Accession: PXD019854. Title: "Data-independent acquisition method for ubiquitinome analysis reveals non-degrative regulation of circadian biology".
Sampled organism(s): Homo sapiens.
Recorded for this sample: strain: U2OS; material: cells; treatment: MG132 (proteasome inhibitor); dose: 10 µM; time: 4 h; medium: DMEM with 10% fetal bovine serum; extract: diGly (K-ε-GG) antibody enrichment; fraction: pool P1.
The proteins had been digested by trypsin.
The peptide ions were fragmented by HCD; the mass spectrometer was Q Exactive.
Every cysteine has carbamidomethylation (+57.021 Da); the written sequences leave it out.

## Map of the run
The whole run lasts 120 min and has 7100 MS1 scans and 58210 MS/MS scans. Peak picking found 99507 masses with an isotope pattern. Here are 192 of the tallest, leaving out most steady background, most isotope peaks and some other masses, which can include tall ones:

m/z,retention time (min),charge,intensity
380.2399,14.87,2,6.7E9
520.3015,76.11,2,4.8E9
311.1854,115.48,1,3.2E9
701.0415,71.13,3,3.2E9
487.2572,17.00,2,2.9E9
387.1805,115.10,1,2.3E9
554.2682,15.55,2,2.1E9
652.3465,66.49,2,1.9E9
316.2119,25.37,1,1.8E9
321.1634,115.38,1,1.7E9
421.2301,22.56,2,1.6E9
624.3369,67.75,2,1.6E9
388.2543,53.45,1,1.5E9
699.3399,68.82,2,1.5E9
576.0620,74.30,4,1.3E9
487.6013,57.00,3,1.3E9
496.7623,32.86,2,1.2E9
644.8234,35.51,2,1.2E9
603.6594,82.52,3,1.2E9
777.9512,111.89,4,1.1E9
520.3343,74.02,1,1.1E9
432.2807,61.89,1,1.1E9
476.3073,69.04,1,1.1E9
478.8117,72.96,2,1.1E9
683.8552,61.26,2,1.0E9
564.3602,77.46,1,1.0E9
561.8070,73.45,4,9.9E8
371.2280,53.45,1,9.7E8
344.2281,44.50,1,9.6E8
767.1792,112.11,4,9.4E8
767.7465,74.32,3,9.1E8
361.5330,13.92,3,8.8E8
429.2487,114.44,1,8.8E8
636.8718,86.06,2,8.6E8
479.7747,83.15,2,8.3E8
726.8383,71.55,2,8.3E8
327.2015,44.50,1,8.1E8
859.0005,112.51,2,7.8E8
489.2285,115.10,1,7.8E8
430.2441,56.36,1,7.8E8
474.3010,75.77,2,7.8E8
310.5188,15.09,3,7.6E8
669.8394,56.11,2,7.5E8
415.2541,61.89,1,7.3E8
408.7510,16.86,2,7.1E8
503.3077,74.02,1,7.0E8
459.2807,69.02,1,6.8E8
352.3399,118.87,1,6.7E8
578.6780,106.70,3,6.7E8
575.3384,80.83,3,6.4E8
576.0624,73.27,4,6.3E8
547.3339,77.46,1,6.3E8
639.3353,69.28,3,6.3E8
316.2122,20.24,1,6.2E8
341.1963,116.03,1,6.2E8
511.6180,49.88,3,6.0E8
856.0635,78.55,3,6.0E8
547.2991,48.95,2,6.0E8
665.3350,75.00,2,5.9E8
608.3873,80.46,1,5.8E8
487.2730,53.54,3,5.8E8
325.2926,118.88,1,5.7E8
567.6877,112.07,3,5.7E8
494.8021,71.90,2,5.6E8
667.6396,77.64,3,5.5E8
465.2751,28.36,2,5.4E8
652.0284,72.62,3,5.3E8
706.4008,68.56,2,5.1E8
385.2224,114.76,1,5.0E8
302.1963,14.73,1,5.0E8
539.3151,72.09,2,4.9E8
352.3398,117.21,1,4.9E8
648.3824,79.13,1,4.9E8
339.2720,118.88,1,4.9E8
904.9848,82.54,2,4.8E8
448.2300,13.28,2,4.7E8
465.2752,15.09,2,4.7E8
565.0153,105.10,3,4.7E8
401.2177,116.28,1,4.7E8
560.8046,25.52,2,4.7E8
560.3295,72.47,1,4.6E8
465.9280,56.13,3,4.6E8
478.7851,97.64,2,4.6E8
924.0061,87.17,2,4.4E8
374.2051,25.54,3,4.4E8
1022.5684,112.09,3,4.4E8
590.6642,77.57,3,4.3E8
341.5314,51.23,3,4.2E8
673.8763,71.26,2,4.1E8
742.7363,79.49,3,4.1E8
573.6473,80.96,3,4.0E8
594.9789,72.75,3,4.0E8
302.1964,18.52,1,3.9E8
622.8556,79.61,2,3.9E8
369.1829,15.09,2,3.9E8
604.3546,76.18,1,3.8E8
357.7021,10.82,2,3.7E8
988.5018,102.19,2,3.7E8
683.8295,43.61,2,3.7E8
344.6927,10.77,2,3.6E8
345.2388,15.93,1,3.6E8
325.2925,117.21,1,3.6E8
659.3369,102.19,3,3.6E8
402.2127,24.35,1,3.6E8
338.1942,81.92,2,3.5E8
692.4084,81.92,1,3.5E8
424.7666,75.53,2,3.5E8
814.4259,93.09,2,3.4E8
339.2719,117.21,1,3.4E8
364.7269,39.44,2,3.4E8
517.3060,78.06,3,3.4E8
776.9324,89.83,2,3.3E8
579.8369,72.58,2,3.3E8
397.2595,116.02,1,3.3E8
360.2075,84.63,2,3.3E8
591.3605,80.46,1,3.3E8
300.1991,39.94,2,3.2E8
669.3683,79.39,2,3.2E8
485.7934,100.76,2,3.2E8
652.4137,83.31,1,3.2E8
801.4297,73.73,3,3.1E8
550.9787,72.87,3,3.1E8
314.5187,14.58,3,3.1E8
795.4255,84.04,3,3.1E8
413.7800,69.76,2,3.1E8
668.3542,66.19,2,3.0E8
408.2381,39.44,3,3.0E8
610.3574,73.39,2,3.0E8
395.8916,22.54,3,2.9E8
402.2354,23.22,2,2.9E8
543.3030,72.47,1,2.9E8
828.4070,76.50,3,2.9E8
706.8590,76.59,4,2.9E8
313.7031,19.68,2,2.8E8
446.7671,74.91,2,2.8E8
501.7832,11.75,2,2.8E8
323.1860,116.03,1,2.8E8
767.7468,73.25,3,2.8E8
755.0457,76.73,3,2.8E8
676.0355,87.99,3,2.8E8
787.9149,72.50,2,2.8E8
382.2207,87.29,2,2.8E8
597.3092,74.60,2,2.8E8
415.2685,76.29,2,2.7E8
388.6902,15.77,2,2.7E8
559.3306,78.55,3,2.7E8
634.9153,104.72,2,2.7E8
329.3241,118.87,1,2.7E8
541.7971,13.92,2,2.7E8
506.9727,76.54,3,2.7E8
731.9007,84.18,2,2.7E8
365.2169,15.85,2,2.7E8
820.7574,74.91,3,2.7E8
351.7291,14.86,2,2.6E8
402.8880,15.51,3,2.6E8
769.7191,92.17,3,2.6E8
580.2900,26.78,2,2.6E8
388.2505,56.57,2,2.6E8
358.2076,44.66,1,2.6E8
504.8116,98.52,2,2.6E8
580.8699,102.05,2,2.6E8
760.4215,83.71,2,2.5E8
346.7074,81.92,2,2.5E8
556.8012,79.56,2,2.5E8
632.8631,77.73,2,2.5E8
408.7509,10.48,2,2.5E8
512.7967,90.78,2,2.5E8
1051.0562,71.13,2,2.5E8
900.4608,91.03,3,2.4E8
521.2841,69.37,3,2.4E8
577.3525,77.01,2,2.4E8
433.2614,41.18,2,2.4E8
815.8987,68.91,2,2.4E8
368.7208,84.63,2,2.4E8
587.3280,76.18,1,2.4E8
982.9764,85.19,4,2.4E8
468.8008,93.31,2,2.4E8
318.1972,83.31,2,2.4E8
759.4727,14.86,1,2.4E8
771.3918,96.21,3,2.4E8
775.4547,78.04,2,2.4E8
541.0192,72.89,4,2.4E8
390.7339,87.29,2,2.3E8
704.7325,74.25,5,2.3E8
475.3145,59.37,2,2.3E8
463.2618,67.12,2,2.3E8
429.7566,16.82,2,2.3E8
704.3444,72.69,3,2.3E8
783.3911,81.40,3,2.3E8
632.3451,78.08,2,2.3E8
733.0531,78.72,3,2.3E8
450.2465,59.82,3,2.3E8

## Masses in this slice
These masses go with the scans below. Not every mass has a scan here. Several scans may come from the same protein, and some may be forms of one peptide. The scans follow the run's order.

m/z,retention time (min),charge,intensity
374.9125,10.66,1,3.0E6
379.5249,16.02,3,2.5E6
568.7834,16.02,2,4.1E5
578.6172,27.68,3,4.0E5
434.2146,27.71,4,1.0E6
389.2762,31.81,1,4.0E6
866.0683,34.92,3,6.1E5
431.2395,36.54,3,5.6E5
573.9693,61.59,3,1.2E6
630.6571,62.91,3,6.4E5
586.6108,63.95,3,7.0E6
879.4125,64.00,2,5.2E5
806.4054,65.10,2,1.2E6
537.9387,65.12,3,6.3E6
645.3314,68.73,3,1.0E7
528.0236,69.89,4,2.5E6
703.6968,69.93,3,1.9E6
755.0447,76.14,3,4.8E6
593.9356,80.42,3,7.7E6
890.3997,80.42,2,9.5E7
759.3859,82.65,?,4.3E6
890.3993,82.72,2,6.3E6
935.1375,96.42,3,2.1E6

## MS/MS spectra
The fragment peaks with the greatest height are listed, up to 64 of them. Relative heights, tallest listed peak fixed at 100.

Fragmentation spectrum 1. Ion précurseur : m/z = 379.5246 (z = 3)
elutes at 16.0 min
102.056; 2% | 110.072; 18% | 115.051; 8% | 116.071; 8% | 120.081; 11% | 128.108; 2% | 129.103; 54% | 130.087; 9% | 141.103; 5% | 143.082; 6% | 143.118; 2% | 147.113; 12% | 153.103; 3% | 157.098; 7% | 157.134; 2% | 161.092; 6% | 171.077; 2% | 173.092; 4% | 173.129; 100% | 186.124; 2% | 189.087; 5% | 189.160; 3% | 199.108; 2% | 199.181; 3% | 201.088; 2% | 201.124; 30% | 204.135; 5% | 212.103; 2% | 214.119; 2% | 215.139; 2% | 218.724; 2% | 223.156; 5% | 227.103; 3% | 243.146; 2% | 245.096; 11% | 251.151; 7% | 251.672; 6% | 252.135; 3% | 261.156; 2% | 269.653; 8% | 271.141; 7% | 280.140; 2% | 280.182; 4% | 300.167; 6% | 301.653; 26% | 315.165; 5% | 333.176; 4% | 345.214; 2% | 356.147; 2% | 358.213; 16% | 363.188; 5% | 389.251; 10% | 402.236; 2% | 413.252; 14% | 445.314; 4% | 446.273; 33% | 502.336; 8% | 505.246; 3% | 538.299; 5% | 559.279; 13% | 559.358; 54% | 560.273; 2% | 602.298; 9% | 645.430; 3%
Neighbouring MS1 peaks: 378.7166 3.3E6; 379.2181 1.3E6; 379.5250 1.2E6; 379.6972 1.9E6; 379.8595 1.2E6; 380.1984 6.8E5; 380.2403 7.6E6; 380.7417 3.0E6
Proposed peptide: STFK[GG]PEEGK
P(correct): 85%
Competing matches: another sequence or form, probability 15%
Source protein: Discoidin, CUB and LCCL domain-containing protein 2 (DCBLD2, Q96PD2)
Fragment matches: 129.10 = y1-18, 559.28 = y5, 147.11 = y1, 120.08 = imm(F), 130.09 = y1-17, 161.09 = a2, 189.09 = b2, 204.14 = y2, 315.17 = y3-18, 333.18 = y3, 102.06 = imm(E), 280.14 = y5^2+, 171.08 = b2-18, 186.12 = y2-18

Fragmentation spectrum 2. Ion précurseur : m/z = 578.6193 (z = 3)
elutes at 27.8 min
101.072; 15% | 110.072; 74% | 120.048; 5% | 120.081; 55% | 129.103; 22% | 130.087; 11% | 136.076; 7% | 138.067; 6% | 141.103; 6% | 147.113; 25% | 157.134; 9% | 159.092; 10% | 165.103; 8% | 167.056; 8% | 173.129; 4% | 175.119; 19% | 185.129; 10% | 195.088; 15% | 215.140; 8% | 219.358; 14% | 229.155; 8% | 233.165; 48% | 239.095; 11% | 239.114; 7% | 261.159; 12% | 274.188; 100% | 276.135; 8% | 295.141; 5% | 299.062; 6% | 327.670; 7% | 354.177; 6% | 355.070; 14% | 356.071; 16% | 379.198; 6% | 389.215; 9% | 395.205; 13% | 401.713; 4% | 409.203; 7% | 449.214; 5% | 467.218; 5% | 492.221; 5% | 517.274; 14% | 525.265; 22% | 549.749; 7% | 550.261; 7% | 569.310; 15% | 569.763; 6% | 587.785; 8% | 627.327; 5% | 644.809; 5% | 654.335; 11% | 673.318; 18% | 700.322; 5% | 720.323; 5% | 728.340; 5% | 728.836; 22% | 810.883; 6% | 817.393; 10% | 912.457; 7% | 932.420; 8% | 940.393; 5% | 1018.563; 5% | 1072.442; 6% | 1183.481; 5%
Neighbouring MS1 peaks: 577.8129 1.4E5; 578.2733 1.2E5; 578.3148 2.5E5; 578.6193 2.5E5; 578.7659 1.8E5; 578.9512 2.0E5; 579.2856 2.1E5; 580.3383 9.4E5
Proposed peptide: IFQGNK[GG]DYHQDVR
P(correct): 99%
Source protein: Discoidin, CUB and LCCL domain-containing protein 2 (DCBLD2, Q96PD2)
Fragment matches: 274.19 = y2, 110.07 = imm(H), 120.08 = imm(F), 233.17 = a2, 728.84 = y11-17^2+, 175.12 = y1, 673.32 = b10^2+, 101.07 = imm(Q), 517.27 = y4, 261.16 = b2, 654.34 = y5, 817.39 = y6, 389.22 = b3, 276.14 = internal-FQ, 587.79 = y8^2+, 932.42 = y7, 136.08 = imm(Y), 409.20 = y6^2+, 327.67 = y5^2+, 810.88 = y12^2+, 644.81 = y9^2+, 728.34 = y11-18^2+, 449.21 = y10^3+, 401.71 = b6^2+

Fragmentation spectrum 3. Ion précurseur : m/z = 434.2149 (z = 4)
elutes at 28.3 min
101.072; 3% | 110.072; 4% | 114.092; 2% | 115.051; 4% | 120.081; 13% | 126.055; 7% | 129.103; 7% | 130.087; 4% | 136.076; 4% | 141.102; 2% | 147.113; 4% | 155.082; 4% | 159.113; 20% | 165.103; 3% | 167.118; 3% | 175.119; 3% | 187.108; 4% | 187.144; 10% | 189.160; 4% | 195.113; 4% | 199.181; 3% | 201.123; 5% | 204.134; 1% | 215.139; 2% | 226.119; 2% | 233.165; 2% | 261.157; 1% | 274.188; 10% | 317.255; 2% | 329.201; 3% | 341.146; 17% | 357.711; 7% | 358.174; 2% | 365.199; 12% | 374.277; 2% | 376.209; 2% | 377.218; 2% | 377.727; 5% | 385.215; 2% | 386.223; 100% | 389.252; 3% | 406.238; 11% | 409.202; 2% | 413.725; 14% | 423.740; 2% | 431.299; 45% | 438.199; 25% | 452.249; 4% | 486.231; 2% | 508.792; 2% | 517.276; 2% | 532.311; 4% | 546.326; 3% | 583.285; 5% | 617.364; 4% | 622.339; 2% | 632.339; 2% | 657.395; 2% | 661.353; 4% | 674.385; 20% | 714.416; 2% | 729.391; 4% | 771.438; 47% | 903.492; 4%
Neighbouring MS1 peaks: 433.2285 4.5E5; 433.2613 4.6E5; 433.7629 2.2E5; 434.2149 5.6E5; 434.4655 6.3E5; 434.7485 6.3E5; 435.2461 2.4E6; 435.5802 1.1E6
Same neutral mass as scan 2, at another charge and at about the same time. Recurring here: scan 2's b2, y1, y2, y4 and y6^2+.
Proposed peptide: IFQGNK[GG]DYHQDVR
P(correct): 90%
Source protein: Discoidin, CUB and LCCL domain-containing protein 2 (DCBLD2, Q96PD2)
Fragment matches: 120.08 = imm(F), 274.19 = y2, 195.11 = y3^2+, 110.07 = imm(H), 136.08 = imm(Y), 175.12 = y1, 101.07 = imm(Q), 517.28 = y4, 233.17 = a2, 409.20 = y6^2+, 261.16 = b2

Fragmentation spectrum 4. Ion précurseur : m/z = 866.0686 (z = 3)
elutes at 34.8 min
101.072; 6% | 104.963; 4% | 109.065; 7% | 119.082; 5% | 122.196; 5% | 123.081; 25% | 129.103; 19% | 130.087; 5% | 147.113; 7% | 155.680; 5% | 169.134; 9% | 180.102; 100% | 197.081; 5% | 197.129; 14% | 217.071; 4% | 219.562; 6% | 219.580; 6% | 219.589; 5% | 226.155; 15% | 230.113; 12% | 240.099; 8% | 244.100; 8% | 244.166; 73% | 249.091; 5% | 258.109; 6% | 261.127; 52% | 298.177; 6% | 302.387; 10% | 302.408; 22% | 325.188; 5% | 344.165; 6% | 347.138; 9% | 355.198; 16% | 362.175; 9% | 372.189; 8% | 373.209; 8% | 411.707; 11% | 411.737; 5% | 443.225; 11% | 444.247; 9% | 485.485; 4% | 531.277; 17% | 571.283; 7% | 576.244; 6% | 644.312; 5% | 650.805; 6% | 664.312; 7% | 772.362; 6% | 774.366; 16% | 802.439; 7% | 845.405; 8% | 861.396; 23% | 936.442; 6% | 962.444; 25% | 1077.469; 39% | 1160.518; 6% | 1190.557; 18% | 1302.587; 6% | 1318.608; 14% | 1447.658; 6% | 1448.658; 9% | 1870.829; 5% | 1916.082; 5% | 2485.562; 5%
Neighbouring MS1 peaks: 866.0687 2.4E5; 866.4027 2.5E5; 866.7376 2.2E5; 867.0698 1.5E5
Proposed peptide: LM[Oxidation]TQM[Oxidation]AQAK[GG]EQLDTSNESAEPK
P(correct): 99%
Source protein: Tripartite motif-containing protein 44 (TRIM44, Q96DX7)
Fragment matches: 244.17 = y2, 261.13 = b2, 1077.47 = y10, 962.44 = y9, 861.40 = y8, 129.10 = y1-18, 1190.56 = y11, 531.28 = y5, 355.20 = y3-18, 774.37 = y7, 226.16 = y2-18, 197.13 = b2-64, 1318.61 = y12, 230.11 = internal-TQ, 443.23 = internal-AK[GG]E, 362.18 = b3, 444.25 = y4, 1448.66 = y13 iso1, 347.14 = internal-QM[Oxidation]A, 240.10 = internal-EQ-18, 372.19 = internal-K[GG]E, 373.21 = y3, 845.41 = y14^2+, 571.28 = internal-QAK[GG]E, 147.11 = y1, 1447.66 = y13, 650.81 = y12-18^2+, 772.36 = b7-64, 101.07 = imm(Q), 344.17 = b3-18, 936.44 = y16-17^2+, 298.18 = b3-64, 258.11 = internal-EQ, 130.09 = y1-17, 644.31 = b6-64, 249.09 = internal-M[Oxidation]T

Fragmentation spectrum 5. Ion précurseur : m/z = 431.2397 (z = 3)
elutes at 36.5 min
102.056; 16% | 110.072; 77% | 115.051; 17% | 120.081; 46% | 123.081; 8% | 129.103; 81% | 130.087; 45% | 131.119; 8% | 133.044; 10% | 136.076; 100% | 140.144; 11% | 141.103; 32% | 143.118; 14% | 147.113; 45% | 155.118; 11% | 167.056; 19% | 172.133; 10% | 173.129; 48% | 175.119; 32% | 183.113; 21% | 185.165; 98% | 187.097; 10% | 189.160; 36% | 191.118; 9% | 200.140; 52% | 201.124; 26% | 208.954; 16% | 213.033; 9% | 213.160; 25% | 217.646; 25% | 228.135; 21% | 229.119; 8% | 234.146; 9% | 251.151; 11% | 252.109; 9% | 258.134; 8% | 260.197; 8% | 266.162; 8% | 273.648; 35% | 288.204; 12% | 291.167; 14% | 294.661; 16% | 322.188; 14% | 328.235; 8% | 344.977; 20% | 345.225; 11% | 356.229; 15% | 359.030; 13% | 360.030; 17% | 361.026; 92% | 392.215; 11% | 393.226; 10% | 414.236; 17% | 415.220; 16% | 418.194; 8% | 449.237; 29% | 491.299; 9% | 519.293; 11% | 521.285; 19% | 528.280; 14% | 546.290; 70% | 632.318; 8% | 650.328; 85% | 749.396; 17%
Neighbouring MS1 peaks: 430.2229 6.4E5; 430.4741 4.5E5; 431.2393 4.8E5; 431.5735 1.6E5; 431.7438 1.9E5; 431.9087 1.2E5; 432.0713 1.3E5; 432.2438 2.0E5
Proposed peptide: NIK[GG]LYPGTGSK
P(correct): 99%
Source protein: Atos homolog protein A (ATOSA, Q32MH5)
Fragment matches: 136.08 = imm(Y), 129.10 = y1-18, 546.29 = y6, 200.14 = a2, 147.11 = y1, 130.09 = y1-17, 273.65 = y6^2+, 449.24 = y5, 228.14 = b2, 291.17 = y3, 528.28 = y6-18, 392.22 = y4, 519.29 = internal-K[GG]LY, 393.23 = y10^3+, 234.15 = y2

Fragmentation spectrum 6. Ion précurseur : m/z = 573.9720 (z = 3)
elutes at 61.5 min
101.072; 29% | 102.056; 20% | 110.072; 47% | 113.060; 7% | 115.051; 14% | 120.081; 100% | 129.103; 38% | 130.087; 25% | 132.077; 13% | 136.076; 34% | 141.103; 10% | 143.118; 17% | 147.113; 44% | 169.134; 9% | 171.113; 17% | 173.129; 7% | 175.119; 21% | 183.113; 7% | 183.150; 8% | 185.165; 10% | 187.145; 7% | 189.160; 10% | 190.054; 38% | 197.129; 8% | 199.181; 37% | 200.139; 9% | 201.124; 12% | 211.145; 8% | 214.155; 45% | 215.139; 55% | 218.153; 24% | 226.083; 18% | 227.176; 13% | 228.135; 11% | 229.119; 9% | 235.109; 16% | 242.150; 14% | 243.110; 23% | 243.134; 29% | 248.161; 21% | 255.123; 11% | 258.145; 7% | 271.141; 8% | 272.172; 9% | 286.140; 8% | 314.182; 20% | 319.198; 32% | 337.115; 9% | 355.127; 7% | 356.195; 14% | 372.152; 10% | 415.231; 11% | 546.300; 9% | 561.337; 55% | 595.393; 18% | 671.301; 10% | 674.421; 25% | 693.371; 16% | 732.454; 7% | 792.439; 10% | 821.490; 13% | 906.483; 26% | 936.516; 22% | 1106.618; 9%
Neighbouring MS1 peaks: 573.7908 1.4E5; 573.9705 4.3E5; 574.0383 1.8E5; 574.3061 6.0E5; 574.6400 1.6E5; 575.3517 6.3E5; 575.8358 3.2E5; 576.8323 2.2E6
Proposed peptide: LENQEGIDFIK[GG]ATK
P(correct): 99%
Source protein: Spindle and kinetochore-associated protein 3 (SKA3, Q8IX90)
Fragment matches: 120.08 = imm(F), 561.34 = y4, 215.14 = a2, 147.11 = y1, 129.10 = y1-18, 319.20 = y3, 101.07 = imm(Q), 243.13 = b2, 130.09 = y1-17, 674.42 = y5, 936.52 = y7, 248.16 = y2, 102.06 = imm(E), 821.49 = y6, 415.23 = internal-K[GG]AT, 671.30 = b6, 372.15 = internal-ENQ, 1106.62 = y9, 286.14 = internal-GID

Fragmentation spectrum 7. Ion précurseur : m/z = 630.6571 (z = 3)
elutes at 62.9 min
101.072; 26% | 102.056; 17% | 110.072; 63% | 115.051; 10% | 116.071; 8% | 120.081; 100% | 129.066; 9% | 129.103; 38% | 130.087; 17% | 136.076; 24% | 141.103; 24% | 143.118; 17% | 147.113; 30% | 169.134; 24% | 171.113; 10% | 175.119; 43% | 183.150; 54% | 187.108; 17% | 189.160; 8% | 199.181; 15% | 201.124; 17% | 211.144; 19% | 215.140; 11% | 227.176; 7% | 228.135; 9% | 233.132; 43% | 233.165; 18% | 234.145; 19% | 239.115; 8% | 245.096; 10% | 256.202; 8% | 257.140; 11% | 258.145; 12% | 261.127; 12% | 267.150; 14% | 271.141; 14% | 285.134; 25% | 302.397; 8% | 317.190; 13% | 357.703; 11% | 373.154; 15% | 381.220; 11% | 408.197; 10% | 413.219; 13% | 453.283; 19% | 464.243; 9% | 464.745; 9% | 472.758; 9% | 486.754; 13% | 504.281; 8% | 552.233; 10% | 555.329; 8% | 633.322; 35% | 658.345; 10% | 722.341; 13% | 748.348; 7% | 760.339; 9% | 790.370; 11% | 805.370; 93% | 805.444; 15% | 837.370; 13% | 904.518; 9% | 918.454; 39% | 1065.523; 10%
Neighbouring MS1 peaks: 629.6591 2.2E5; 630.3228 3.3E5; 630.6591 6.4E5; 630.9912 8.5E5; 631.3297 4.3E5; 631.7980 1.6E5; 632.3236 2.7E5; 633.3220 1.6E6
Proposed peptide: PIK[GG]PM[Oxidation]QFLGDEETVR
P(correct): 90%
Source protein: Phosphoglycerate mutase 1 (PGAM1, P18669)
Fragment matches: 120.08 = imm(F), 805.37 = y7, 183.15 = a2, 175.12 = y1, 918.45 = y8, 633.32 = y5, 101.07 = imm(Q), 211.14 = b2, 453.28 = b3, 102.06 = imm(E), 373.15 = internal-PM[Oxidation]Q, 486.75 = b7^2+, 413.22 = b6^2+, 1065.52 = y9, 504.28 = y4, 748.35 = y6

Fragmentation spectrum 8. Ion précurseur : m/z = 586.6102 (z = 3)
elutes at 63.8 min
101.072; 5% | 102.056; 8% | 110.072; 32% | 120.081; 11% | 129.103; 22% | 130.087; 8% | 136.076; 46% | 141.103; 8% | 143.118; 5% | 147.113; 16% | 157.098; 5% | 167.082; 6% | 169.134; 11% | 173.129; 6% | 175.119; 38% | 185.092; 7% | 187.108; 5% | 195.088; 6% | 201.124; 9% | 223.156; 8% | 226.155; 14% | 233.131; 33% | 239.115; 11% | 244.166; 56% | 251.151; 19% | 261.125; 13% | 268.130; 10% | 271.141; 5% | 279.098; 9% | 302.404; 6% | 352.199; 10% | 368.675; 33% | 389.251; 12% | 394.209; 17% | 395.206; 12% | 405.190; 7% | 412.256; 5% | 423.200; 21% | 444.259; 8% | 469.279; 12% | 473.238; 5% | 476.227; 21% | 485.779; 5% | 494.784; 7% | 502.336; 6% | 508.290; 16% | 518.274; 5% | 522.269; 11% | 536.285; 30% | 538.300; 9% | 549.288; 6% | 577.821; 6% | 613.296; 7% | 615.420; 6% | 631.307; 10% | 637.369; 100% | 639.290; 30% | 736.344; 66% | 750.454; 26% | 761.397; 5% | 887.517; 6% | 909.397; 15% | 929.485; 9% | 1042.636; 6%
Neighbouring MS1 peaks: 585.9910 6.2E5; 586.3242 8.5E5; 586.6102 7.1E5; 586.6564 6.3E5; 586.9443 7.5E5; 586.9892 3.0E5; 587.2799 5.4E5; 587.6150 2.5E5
Proposed peptide: K[GG]TEGTYDLPYWDR
P(correct): 99%
Source protein: Discoidin, CUB and LCCL domain-containing protein 2 (DCBLD2, Q96PD2)
Fragment matches: 736.34 = y5, 136.08 = imm(Y), 175.12 = y1, 368.68 = y5^2+, 639.29 = y4, 476.23 = y3, 909.40 = b7, 631.31 = b5, 102.06 = imm(E), 613.30 = b5-18, 473.24 = b3

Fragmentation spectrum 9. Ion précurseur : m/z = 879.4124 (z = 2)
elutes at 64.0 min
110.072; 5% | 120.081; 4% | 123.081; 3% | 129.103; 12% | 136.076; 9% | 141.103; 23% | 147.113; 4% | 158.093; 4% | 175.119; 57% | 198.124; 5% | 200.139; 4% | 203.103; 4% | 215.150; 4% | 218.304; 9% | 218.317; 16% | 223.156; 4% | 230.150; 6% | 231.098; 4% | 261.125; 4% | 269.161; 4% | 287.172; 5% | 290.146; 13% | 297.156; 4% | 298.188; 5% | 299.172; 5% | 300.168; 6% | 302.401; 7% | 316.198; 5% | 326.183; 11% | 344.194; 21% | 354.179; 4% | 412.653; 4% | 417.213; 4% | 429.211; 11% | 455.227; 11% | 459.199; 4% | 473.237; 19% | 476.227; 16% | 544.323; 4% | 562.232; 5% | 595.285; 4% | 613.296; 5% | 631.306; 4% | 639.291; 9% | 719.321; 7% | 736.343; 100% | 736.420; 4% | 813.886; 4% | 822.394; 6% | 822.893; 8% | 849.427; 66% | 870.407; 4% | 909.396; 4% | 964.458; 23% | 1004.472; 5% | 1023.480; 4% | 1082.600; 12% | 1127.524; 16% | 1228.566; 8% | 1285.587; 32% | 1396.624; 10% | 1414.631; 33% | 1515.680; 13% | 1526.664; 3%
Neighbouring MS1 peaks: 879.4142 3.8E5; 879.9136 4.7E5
The same neutral mass as scan 8, in a different charge state and at about the same time. The peaks in common include that scan's b3, b5, b7, y1, y3, y4 and y5.
Proposed peptide: K[GG]TEGTYDLPYWDR
P(correct): 99%
Source protein: Discoidin, CUB and LCCL domain-containing protein 2 (DCBLD2, Q96PD2)
Fragment matches: 736.34 = y5, 849.43 = y6, 175.12 = y1, 1414.63 = y11, 1285.59 = y10, 964.46 = y7, 344.19 = b2, 473.24 = b3, 1127.52 = y8, 476.23 = y3, 1515.68 = y12, 290.15 = y2, 326.18 = b2-18, 455.23 = b3-18, 1396.62 = y11-18, 136.08 = imm(Y), 639.29 = y4, 1228.57 = y9, 719.32 = y5-17, 1004.47 = b8-18, 316.20 = a2, 562.23 = internal-PYWD, 613.30 = b5-18, 631.31 = b5, 158.09 = y1-17, 459.20 = y3-17, 870.41 = precursor-18^2+, 261.13 = internal-PY, 909.40 = b7, 215.15 = a1, 231.10 = internal-TE, 203.10 = internal-TE-28

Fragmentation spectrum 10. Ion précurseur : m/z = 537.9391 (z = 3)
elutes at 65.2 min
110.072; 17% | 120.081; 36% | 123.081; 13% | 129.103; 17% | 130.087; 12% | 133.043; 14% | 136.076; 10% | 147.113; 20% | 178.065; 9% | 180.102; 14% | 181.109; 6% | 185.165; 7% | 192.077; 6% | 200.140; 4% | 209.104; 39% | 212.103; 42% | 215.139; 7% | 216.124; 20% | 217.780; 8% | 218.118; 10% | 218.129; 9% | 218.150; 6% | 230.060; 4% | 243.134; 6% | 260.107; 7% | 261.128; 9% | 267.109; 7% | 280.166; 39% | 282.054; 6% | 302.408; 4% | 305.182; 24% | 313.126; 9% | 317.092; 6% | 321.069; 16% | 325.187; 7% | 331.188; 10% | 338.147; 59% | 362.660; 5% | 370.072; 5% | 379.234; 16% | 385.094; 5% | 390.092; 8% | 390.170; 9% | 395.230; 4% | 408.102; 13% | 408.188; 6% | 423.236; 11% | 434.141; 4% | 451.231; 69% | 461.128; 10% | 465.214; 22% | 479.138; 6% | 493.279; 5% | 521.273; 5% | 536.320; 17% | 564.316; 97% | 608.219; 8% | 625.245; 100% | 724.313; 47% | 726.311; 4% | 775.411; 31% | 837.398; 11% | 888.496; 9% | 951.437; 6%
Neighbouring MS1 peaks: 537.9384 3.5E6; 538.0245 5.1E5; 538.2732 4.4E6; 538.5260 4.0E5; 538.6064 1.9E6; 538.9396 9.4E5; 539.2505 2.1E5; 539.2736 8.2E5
Proposed peptide: AHEILPNLVCCSAK
P(correct): 99%
Source protein: T-complex protein 1 subunit theta (CCT8, P50990)
Fragment matches: 625.25 = y5, 564.32 = b5, 451.23 = b4, 338.15 = b3, 724.31 = y6, 212.10 = internal-PN, 209.10 = b2, 775.41 = b7, 305.18 = y3, 465.21 = y4, 147.11 = y1, 110.07 = imm(H), 536.32 = a5, 129.10 = y1-18, 321.07 = internal-CC, 133.04 = imm(C(cam)), 408.10 = internal-CCS, 130.09 = y1-17, 837.40 = y7, 423.24 = a4, 331.19 = b6^2+, 313.13 = y5^2+, 888.50 = b8, 390.09 = internal-CCS-18, 608.22 = y5-17, 267.11 = internal-HE, 325.19 = internal-LPN, 215.14 = internal-EI-28, 260.11 = internal-VC, 181.11 = a2, 218.15 = y2, 479.14 = internal-CCSA, 243.13 = internal-EI, 951.44 = y8, 362.66 = y6^2+, 493.28 = internal-HEIL, 200.14 = y2-18

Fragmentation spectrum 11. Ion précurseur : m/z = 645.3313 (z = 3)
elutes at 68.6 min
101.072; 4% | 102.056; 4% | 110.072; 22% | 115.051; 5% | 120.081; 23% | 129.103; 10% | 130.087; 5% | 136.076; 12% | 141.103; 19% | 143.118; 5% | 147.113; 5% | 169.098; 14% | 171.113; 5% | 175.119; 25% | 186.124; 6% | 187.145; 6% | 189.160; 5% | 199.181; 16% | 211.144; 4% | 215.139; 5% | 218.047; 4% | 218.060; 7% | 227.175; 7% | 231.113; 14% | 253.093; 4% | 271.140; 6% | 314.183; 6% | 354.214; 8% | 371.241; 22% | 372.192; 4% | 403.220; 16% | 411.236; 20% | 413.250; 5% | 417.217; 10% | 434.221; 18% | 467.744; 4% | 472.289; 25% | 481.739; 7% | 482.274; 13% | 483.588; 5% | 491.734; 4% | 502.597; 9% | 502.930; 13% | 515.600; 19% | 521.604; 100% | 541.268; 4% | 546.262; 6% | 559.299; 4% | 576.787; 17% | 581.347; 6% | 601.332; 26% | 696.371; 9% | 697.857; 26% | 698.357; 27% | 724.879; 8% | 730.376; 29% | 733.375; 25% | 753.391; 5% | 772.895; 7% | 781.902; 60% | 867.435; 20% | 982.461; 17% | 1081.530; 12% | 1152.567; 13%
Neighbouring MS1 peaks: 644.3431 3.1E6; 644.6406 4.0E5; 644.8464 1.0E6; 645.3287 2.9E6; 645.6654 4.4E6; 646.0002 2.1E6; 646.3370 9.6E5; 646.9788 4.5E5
Proposed peptide: [Gln->pyro-Glu]-QFLPAK[GG]AVDHEETPVR
P(correct): 99%
Source protein: Discoidin, CUB and LCCL domain-containing protein 2 (DCBLD2, Q96PD2)
Fragment matches: 521.60 = y13^3+, 781.90 = y13^2+, 730.38 = y6, 698.36 = y11^2+ iso1, 697.86 = y11^2+, 601.33 = y5, 733.38 = y12^2+, 175.12 = y1, 472.29 = y4, 120.08 = imm(F), 110.07 = imm(H), 371.24 = y3, 411.24 = internal-PAK[GG], 867.44 = y7, 141.10 = internal-PA-28, 434.22 = y7^2+, 982.46 = y8, 576.79 = y10^2+, 231.11 = a2, 169.10 = internal-PA, 1152.57 = y10, 482.27 = internal-PAK[GG]A, 1081.53 = y9, 696.37 = internal-PAK[GG]AVD, 354.21 = y3-17, 772.90 = y13-18^2+, 314.18 = internal-AK[GG], 186.12 = y3^2+, 143.12 = internal-AV-28, 413.25 = internal-K[GG]AV, 171.11 = internal-AV, 559.30 = y14^3+, 101.07 = imm(Q), 541.27 = y9^2+, 491.73 = y8^2+, 372.19 = b3, 102.06 = imm(E), 211.14 = internal-LP, 253.09 = internal-DH

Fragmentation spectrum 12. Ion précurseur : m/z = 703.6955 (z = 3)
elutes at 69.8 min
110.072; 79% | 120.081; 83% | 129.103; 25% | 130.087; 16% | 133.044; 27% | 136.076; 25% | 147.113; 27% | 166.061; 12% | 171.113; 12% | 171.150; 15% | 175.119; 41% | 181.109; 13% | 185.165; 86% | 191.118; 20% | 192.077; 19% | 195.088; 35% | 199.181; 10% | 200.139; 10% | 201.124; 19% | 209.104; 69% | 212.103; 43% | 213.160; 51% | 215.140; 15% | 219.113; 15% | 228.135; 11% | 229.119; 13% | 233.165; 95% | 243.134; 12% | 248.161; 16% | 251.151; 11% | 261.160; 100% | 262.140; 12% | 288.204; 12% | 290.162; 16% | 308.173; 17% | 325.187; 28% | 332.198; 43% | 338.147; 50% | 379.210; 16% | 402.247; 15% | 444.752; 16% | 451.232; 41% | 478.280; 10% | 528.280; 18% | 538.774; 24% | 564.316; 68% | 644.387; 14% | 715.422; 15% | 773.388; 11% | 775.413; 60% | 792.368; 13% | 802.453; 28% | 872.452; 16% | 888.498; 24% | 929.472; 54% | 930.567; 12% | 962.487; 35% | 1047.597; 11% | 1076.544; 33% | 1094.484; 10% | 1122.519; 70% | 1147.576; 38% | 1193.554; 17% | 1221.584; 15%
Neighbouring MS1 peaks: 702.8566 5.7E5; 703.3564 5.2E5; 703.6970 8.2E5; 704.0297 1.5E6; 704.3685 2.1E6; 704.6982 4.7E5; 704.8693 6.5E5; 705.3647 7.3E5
Relative to scan 10, the neutral mass is about 497.27 Da heavier. The peaks in common include scan 10's b2, b3, b4, b5, b7 and b8. Shifted by that mass: that scan's y1 to 644.39 (y4 here), y2 to 715.42 (y5 here), y3 to 802.45 (y6 here), y4 to 962.49 (y7 here), y5 to 1122.52 (y8 here).
Proposed peptide: AHEILPNLVCCSAK[GG]NLR
P(correct): 99%
Source protein: T-complex protein 1 subunit theta (CCT8, P50990)
Fragment matches: 110.07 = imm(H), 1122.52 = y8, 209.10 = b2, 564.32 = b5, 775.41 = b7, 338.15 = b3, 451.23 = b4, 175.12 = y1, 962.49 = y7, 325.19 = internal-LPN, 802.45 = y6, 133.04 = imm(C(cam)), 888.50 = b8, 444.75 = b8^2+, 402.25 = y3, 715.42 = y5, 1221.58 = y9, 644.39 = y4, 181.11 = a2, 288.20 = y2, 773.39 = y12^2+
Probable second peptide in the scan: HGLAVGANTILLTK (2+, m/z 704.42): 147.11 = y1, 195.09 = b2, 248.16 = y2, 308.17 = b3, 379.21 = b4, 478.28 = b5, 930.57 = y9, 1047.60 = b11

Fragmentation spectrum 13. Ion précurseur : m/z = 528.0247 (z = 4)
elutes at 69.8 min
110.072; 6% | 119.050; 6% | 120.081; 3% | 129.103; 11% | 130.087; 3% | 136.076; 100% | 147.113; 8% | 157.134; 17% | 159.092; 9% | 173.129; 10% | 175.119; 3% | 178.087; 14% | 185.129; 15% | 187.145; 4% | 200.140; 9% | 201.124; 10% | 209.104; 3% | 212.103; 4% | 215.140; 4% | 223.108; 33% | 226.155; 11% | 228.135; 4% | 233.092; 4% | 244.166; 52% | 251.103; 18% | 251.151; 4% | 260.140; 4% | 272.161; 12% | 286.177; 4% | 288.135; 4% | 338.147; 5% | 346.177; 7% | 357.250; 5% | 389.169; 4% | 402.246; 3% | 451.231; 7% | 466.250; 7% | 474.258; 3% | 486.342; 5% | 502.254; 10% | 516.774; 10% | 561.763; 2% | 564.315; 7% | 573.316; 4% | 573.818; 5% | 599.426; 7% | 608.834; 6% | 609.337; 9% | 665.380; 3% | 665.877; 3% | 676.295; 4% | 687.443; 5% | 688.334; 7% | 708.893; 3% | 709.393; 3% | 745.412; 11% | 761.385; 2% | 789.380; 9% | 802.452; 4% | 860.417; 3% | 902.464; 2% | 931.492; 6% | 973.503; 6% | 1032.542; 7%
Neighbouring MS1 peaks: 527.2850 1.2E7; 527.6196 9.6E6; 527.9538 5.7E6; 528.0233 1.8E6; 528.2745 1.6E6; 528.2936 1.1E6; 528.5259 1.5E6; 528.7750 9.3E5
The same neutral mass as scan 12, at another charge and at about the same time. The peaks in common include that scan's b2, b3, b4, b5, y1, y3 and y6.
Proposed peptide: AHEILPNLVCCSAK[GG]NLR
P(correct): 90%
Source protein: T-complex protein 1 subunit theta (CCT8, P50990)
Fragment matches: 564.32 = b5, 451.23 = b4, 110.07 = imm(H), 338.15 = b3, 802.45 = y6, 175.12 = y1, 209.10 = b2, 402.25 = y3, 561.76 = y8^2+

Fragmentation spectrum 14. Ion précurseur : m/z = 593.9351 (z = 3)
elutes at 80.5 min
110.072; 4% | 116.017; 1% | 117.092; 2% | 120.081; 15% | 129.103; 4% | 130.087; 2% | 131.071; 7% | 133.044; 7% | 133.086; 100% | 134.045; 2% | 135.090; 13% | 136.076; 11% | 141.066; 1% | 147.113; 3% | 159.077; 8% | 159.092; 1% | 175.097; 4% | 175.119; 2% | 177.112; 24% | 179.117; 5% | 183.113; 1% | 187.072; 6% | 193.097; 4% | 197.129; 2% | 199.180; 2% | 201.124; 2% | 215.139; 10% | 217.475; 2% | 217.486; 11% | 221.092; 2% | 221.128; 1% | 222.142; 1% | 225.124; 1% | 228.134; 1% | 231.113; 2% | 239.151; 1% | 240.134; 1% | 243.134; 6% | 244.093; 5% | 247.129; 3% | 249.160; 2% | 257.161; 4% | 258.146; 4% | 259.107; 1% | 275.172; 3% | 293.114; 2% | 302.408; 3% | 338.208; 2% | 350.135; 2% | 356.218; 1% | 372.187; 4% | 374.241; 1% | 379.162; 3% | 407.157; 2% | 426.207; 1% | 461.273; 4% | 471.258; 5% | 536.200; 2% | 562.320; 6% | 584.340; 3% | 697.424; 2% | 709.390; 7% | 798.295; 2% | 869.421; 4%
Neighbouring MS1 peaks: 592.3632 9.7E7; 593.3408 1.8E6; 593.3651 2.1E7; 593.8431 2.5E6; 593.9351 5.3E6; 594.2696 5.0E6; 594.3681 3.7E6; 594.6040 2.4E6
Proposed peptide: DAGYEFDICFTSVQK
P(correct): 99%
Source protein: Phosphoglycerate mutase 1 (PGAM1, P18669)
Fragment matches: 120.08 = imm(F), 136.08 = imm(Y), 159.08 = a2, 133.04 = imm(C(cam)), 709.39 = y6, 187.07 = b2, 562.32 = y5, 244.09 = b3, 258.15 = y2-17, 461.27 = y4, 129.10 = y1-18, 257.16 = y2-18, 869.42 = y7, 275.17 = y2, 379.16 = a4, 147.11 = y1, 407.16 = b4, 798.30 = b7, 134.05 = imm(C(cam)) iso1, 350.14 = internal-GYE, 130.09 = y1-17, 536.20 = b5, 426.21 = y7-18^2+, 374.24 = y3

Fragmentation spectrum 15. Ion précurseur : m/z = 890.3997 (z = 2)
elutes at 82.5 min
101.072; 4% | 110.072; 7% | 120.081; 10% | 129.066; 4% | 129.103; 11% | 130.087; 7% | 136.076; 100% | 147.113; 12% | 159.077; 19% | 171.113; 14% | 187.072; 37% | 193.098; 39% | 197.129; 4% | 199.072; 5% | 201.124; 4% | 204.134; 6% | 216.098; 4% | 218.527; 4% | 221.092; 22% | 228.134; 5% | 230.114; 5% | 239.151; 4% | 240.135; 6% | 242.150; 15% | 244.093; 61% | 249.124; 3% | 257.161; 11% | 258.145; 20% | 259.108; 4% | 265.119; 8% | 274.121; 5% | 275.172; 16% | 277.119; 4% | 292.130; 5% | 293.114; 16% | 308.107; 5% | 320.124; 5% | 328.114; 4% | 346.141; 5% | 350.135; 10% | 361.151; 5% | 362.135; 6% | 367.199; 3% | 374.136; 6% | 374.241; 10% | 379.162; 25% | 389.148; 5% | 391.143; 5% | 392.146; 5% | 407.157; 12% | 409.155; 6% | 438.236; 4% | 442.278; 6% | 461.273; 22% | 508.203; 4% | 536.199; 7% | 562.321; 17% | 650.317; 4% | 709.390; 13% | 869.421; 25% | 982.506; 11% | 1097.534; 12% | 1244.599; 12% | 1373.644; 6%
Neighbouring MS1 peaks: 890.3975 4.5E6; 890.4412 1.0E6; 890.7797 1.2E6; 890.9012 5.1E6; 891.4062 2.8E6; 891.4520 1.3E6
The same neutral mass as scan 14, in a different charge state, but 2 min later. Shared peaks include that scan's b5, y1, y2, y3, y4, y5, y6 and y7.
Proposed peptide: DAGYEFDICFTSVQK
P(correct): 99%
Source protein: Phosphoglycerate mutase 1 (PGAM1, P18669)
Fragment matches: 136.08 = imm(Y), 244.09 = b3, 193.10 = internal-GY-28, 187.07 = b2, 379.16 = a4, 869.42 = y7, 221.09 = internal-GY, 461.27 = y4, 258.15 = y2-17, 159.08 = a2, 562.32 = y5, 293.11 = internal-YE, 275.17 = y2, 709.39 = y6, 1097.53 = y9, 147.11 = y1, 407.16 = b4, 1244.60 = y10, 982.51 = y8, 129.10 = y1-18, 257.16 = y2-18, 120.08 = imm(F), 374.24 = y3, 350.14 = internal-GYE, 265.12 = internal-YE-28, 130.09 = y1-17, 536.20 = b5, 1373.64 = y11, 374.14 = internal-EFD-18, 409.16 = internal-CFT, 308.11 = internal-CF, 274.12 = internal-IC, 292.13 = internal-AGY, 392.15 = internal-EFD, 389.15 = b4-18, 228.13 = internal-VQ, 391.14 = internal-CFT-18, 259.11 = internal-EF-18, 216.10 = a3, 508.20 = a5, 129.07 = internal-AG, 101.07 = imm(Q), 277.12 = internal-EF, 249.12 = internal-FT
Probable second peptide in the scan: LGALSGAAALGFASYGAHGAQFPDAYGK (3+, m/z 890.11): 171.11 = b2, 204.13 = y2, 242.15 = b3, 367.20 = y3, 438.24 = y4, 650.32 = y6

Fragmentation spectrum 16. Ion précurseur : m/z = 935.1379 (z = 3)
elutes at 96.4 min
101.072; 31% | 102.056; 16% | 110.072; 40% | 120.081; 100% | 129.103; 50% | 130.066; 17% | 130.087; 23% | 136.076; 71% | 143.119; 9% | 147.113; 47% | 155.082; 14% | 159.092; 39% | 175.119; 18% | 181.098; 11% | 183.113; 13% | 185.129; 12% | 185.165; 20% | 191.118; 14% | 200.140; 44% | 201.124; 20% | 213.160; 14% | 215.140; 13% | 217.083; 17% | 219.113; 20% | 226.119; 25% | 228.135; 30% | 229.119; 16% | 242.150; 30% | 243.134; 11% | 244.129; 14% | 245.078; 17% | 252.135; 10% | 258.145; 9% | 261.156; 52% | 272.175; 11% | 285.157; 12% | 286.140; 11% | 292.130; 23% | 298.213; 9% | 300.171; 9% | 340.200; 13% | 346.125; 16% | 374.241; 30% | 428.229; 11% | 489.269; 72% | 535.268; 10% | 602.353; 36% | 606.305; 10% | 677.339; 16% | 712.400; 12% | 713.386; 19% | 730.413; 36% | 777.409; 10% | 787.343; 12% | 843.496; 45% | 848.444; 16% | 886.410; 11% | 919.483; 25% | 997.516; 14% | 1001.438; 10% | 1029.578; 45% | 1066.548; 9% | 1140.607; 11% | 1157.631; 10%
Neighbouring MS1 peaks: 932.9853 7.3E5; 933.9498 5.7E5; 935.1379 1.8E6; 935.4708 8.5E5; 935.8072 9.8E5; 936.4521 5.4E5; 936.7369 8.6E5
Proposed peptide: K[GG]PGPPWAAFATDEYQWLQIDLNK at M+1
P(correct): 99%
Source protein: Discoidin, CUB and LCCL domain-containing protein 2 (DCBLD2, Q96PD2)
Fragment matches: 120.08 = imm(F), 489.27 = y4, 136.08 = imm(Y), 261.16 = y2, 129.10 = y1-18, 147.11 = y1, 843.50 = y7, 1029.58 = y8, 200.14 = internal-LN-28, 159.09 = imm(W), 730.41 = y6, 602.35 = y5, 101.07 = imm(Q), 374.24 = y3, 242.15 = internal-LQ, 228.14 = internal-LN, 919.48 = b8, 292.13 = internal-YQ, 130.09 = y1-17, 219.11 = internal-AF, 201.12 = internal-ID-28, 713.39 = y6-17, 245.08 = internal-DE, 217.08 = internal-TD, 848.44 = b7, 102.06 = imm(E), 677.34 = b12^2+, 229.12 = internal-ID, 346.13 = internal-TDE, 191.12 = internal-AF-28, 244.13 = y2-17, 155.08 = internal-PG, 340.20 = b2, 712.40 = y6-18, 272.18 = internal-WL-28, 428.23 = internal-QWL, 1140.61 = y9-17, 535.27 = internal-PGPPW, 777.41 = b6, 606.31 = internal-PGPPWA, 1157.63 = y9, 252.14 = internal-PGP, 1066.55 = b9, 300.17 = internal-WL

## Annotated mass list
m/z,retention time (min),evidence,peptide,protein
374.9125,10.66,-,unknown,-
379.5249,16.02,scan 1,STFK[GG]PEEGK,DCBLD2
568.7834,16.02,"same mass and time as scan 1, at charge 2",STFK[GG]PEEGK,DCBLD2
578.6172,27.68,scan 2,IFQGNK[GG]DYHQDVR,DCBLD2
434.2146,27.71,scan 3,IFQGNK[GG]DYHQDVR,DCBLD2
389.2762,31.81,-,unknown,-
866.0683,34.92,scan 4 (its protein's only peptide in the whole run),LM[Oxidation]TQM[Oxidation]AQAK[GG]EQLDTSNESAEPK,TRIM44 (rests on one peptide)
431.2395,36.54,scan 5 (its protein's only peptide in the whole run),NIK[GG]LYPGTGSK,ATOSA (rests on one peptide)
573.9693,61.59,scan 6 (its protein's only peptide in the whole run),LENQEGIDFIK[GG]ATK,SKA3 (rests on one peptide)
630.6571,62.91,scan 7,PIK[GG]PM[Oxidation]QFLGDEETVR,PGAM1
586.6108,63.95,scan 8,K[GG]TEGTYDLPYWDR,DCBLD2
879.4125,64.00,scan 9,K[GG]TEGTYDLPYWDR,DCBLD2
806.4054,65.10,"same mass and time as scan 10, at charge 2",AHEILPNLVCCSAK,CCT8
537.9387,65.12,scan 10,AHEILPNLVCCSAK,CCT8
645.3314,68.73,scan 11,[Gln->pyro-Glu]-QFLPAK[GG]AVDHEETPVR,DCBLD2
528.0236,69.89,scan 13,AHEILPNLVCCSAK[GG]NLR,CCT8
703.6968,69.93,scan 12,AHEILPNLVCCSAK[GG]NLR,CCT8
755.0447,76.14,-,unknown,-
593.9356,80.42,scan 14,DAGYEFDICFTSVQK,PGAM1
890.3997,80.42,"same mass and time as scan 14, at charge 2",DAGYEFDICFTSVQK,PGAM1
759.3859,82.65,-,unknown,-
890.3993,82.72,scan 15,DAGYEFDICFTSVQK,PGAM1
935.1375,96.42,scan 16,K[GG]PGPPWAAFATDEYQWLQIDLNK at M+1,DCBLD2

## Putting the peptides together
- Scans 1, 2, 3, 8, 9, 11 and 16: 5 peptides of Discoidin, CUB and LCCL domain-containing protein 2 (DCBLD2, Q96PD2). These scans cover residues 335-357, 405-417, 560-572, 581-596 and 637-645 of its 775 residues.
- Scans 7, 14 and 15: 2 peptides of Phosphoglycerate mutase 1 (PGAM1, P18669). These scans cover residues 47-61 and 226-240 of its 254 residues.
- Scans 10, 12 and 13: 2 peptides of T-complex protein 1 subunit theta (CCT8, P50990). These scans cover residues 139-155 of its 548 residues.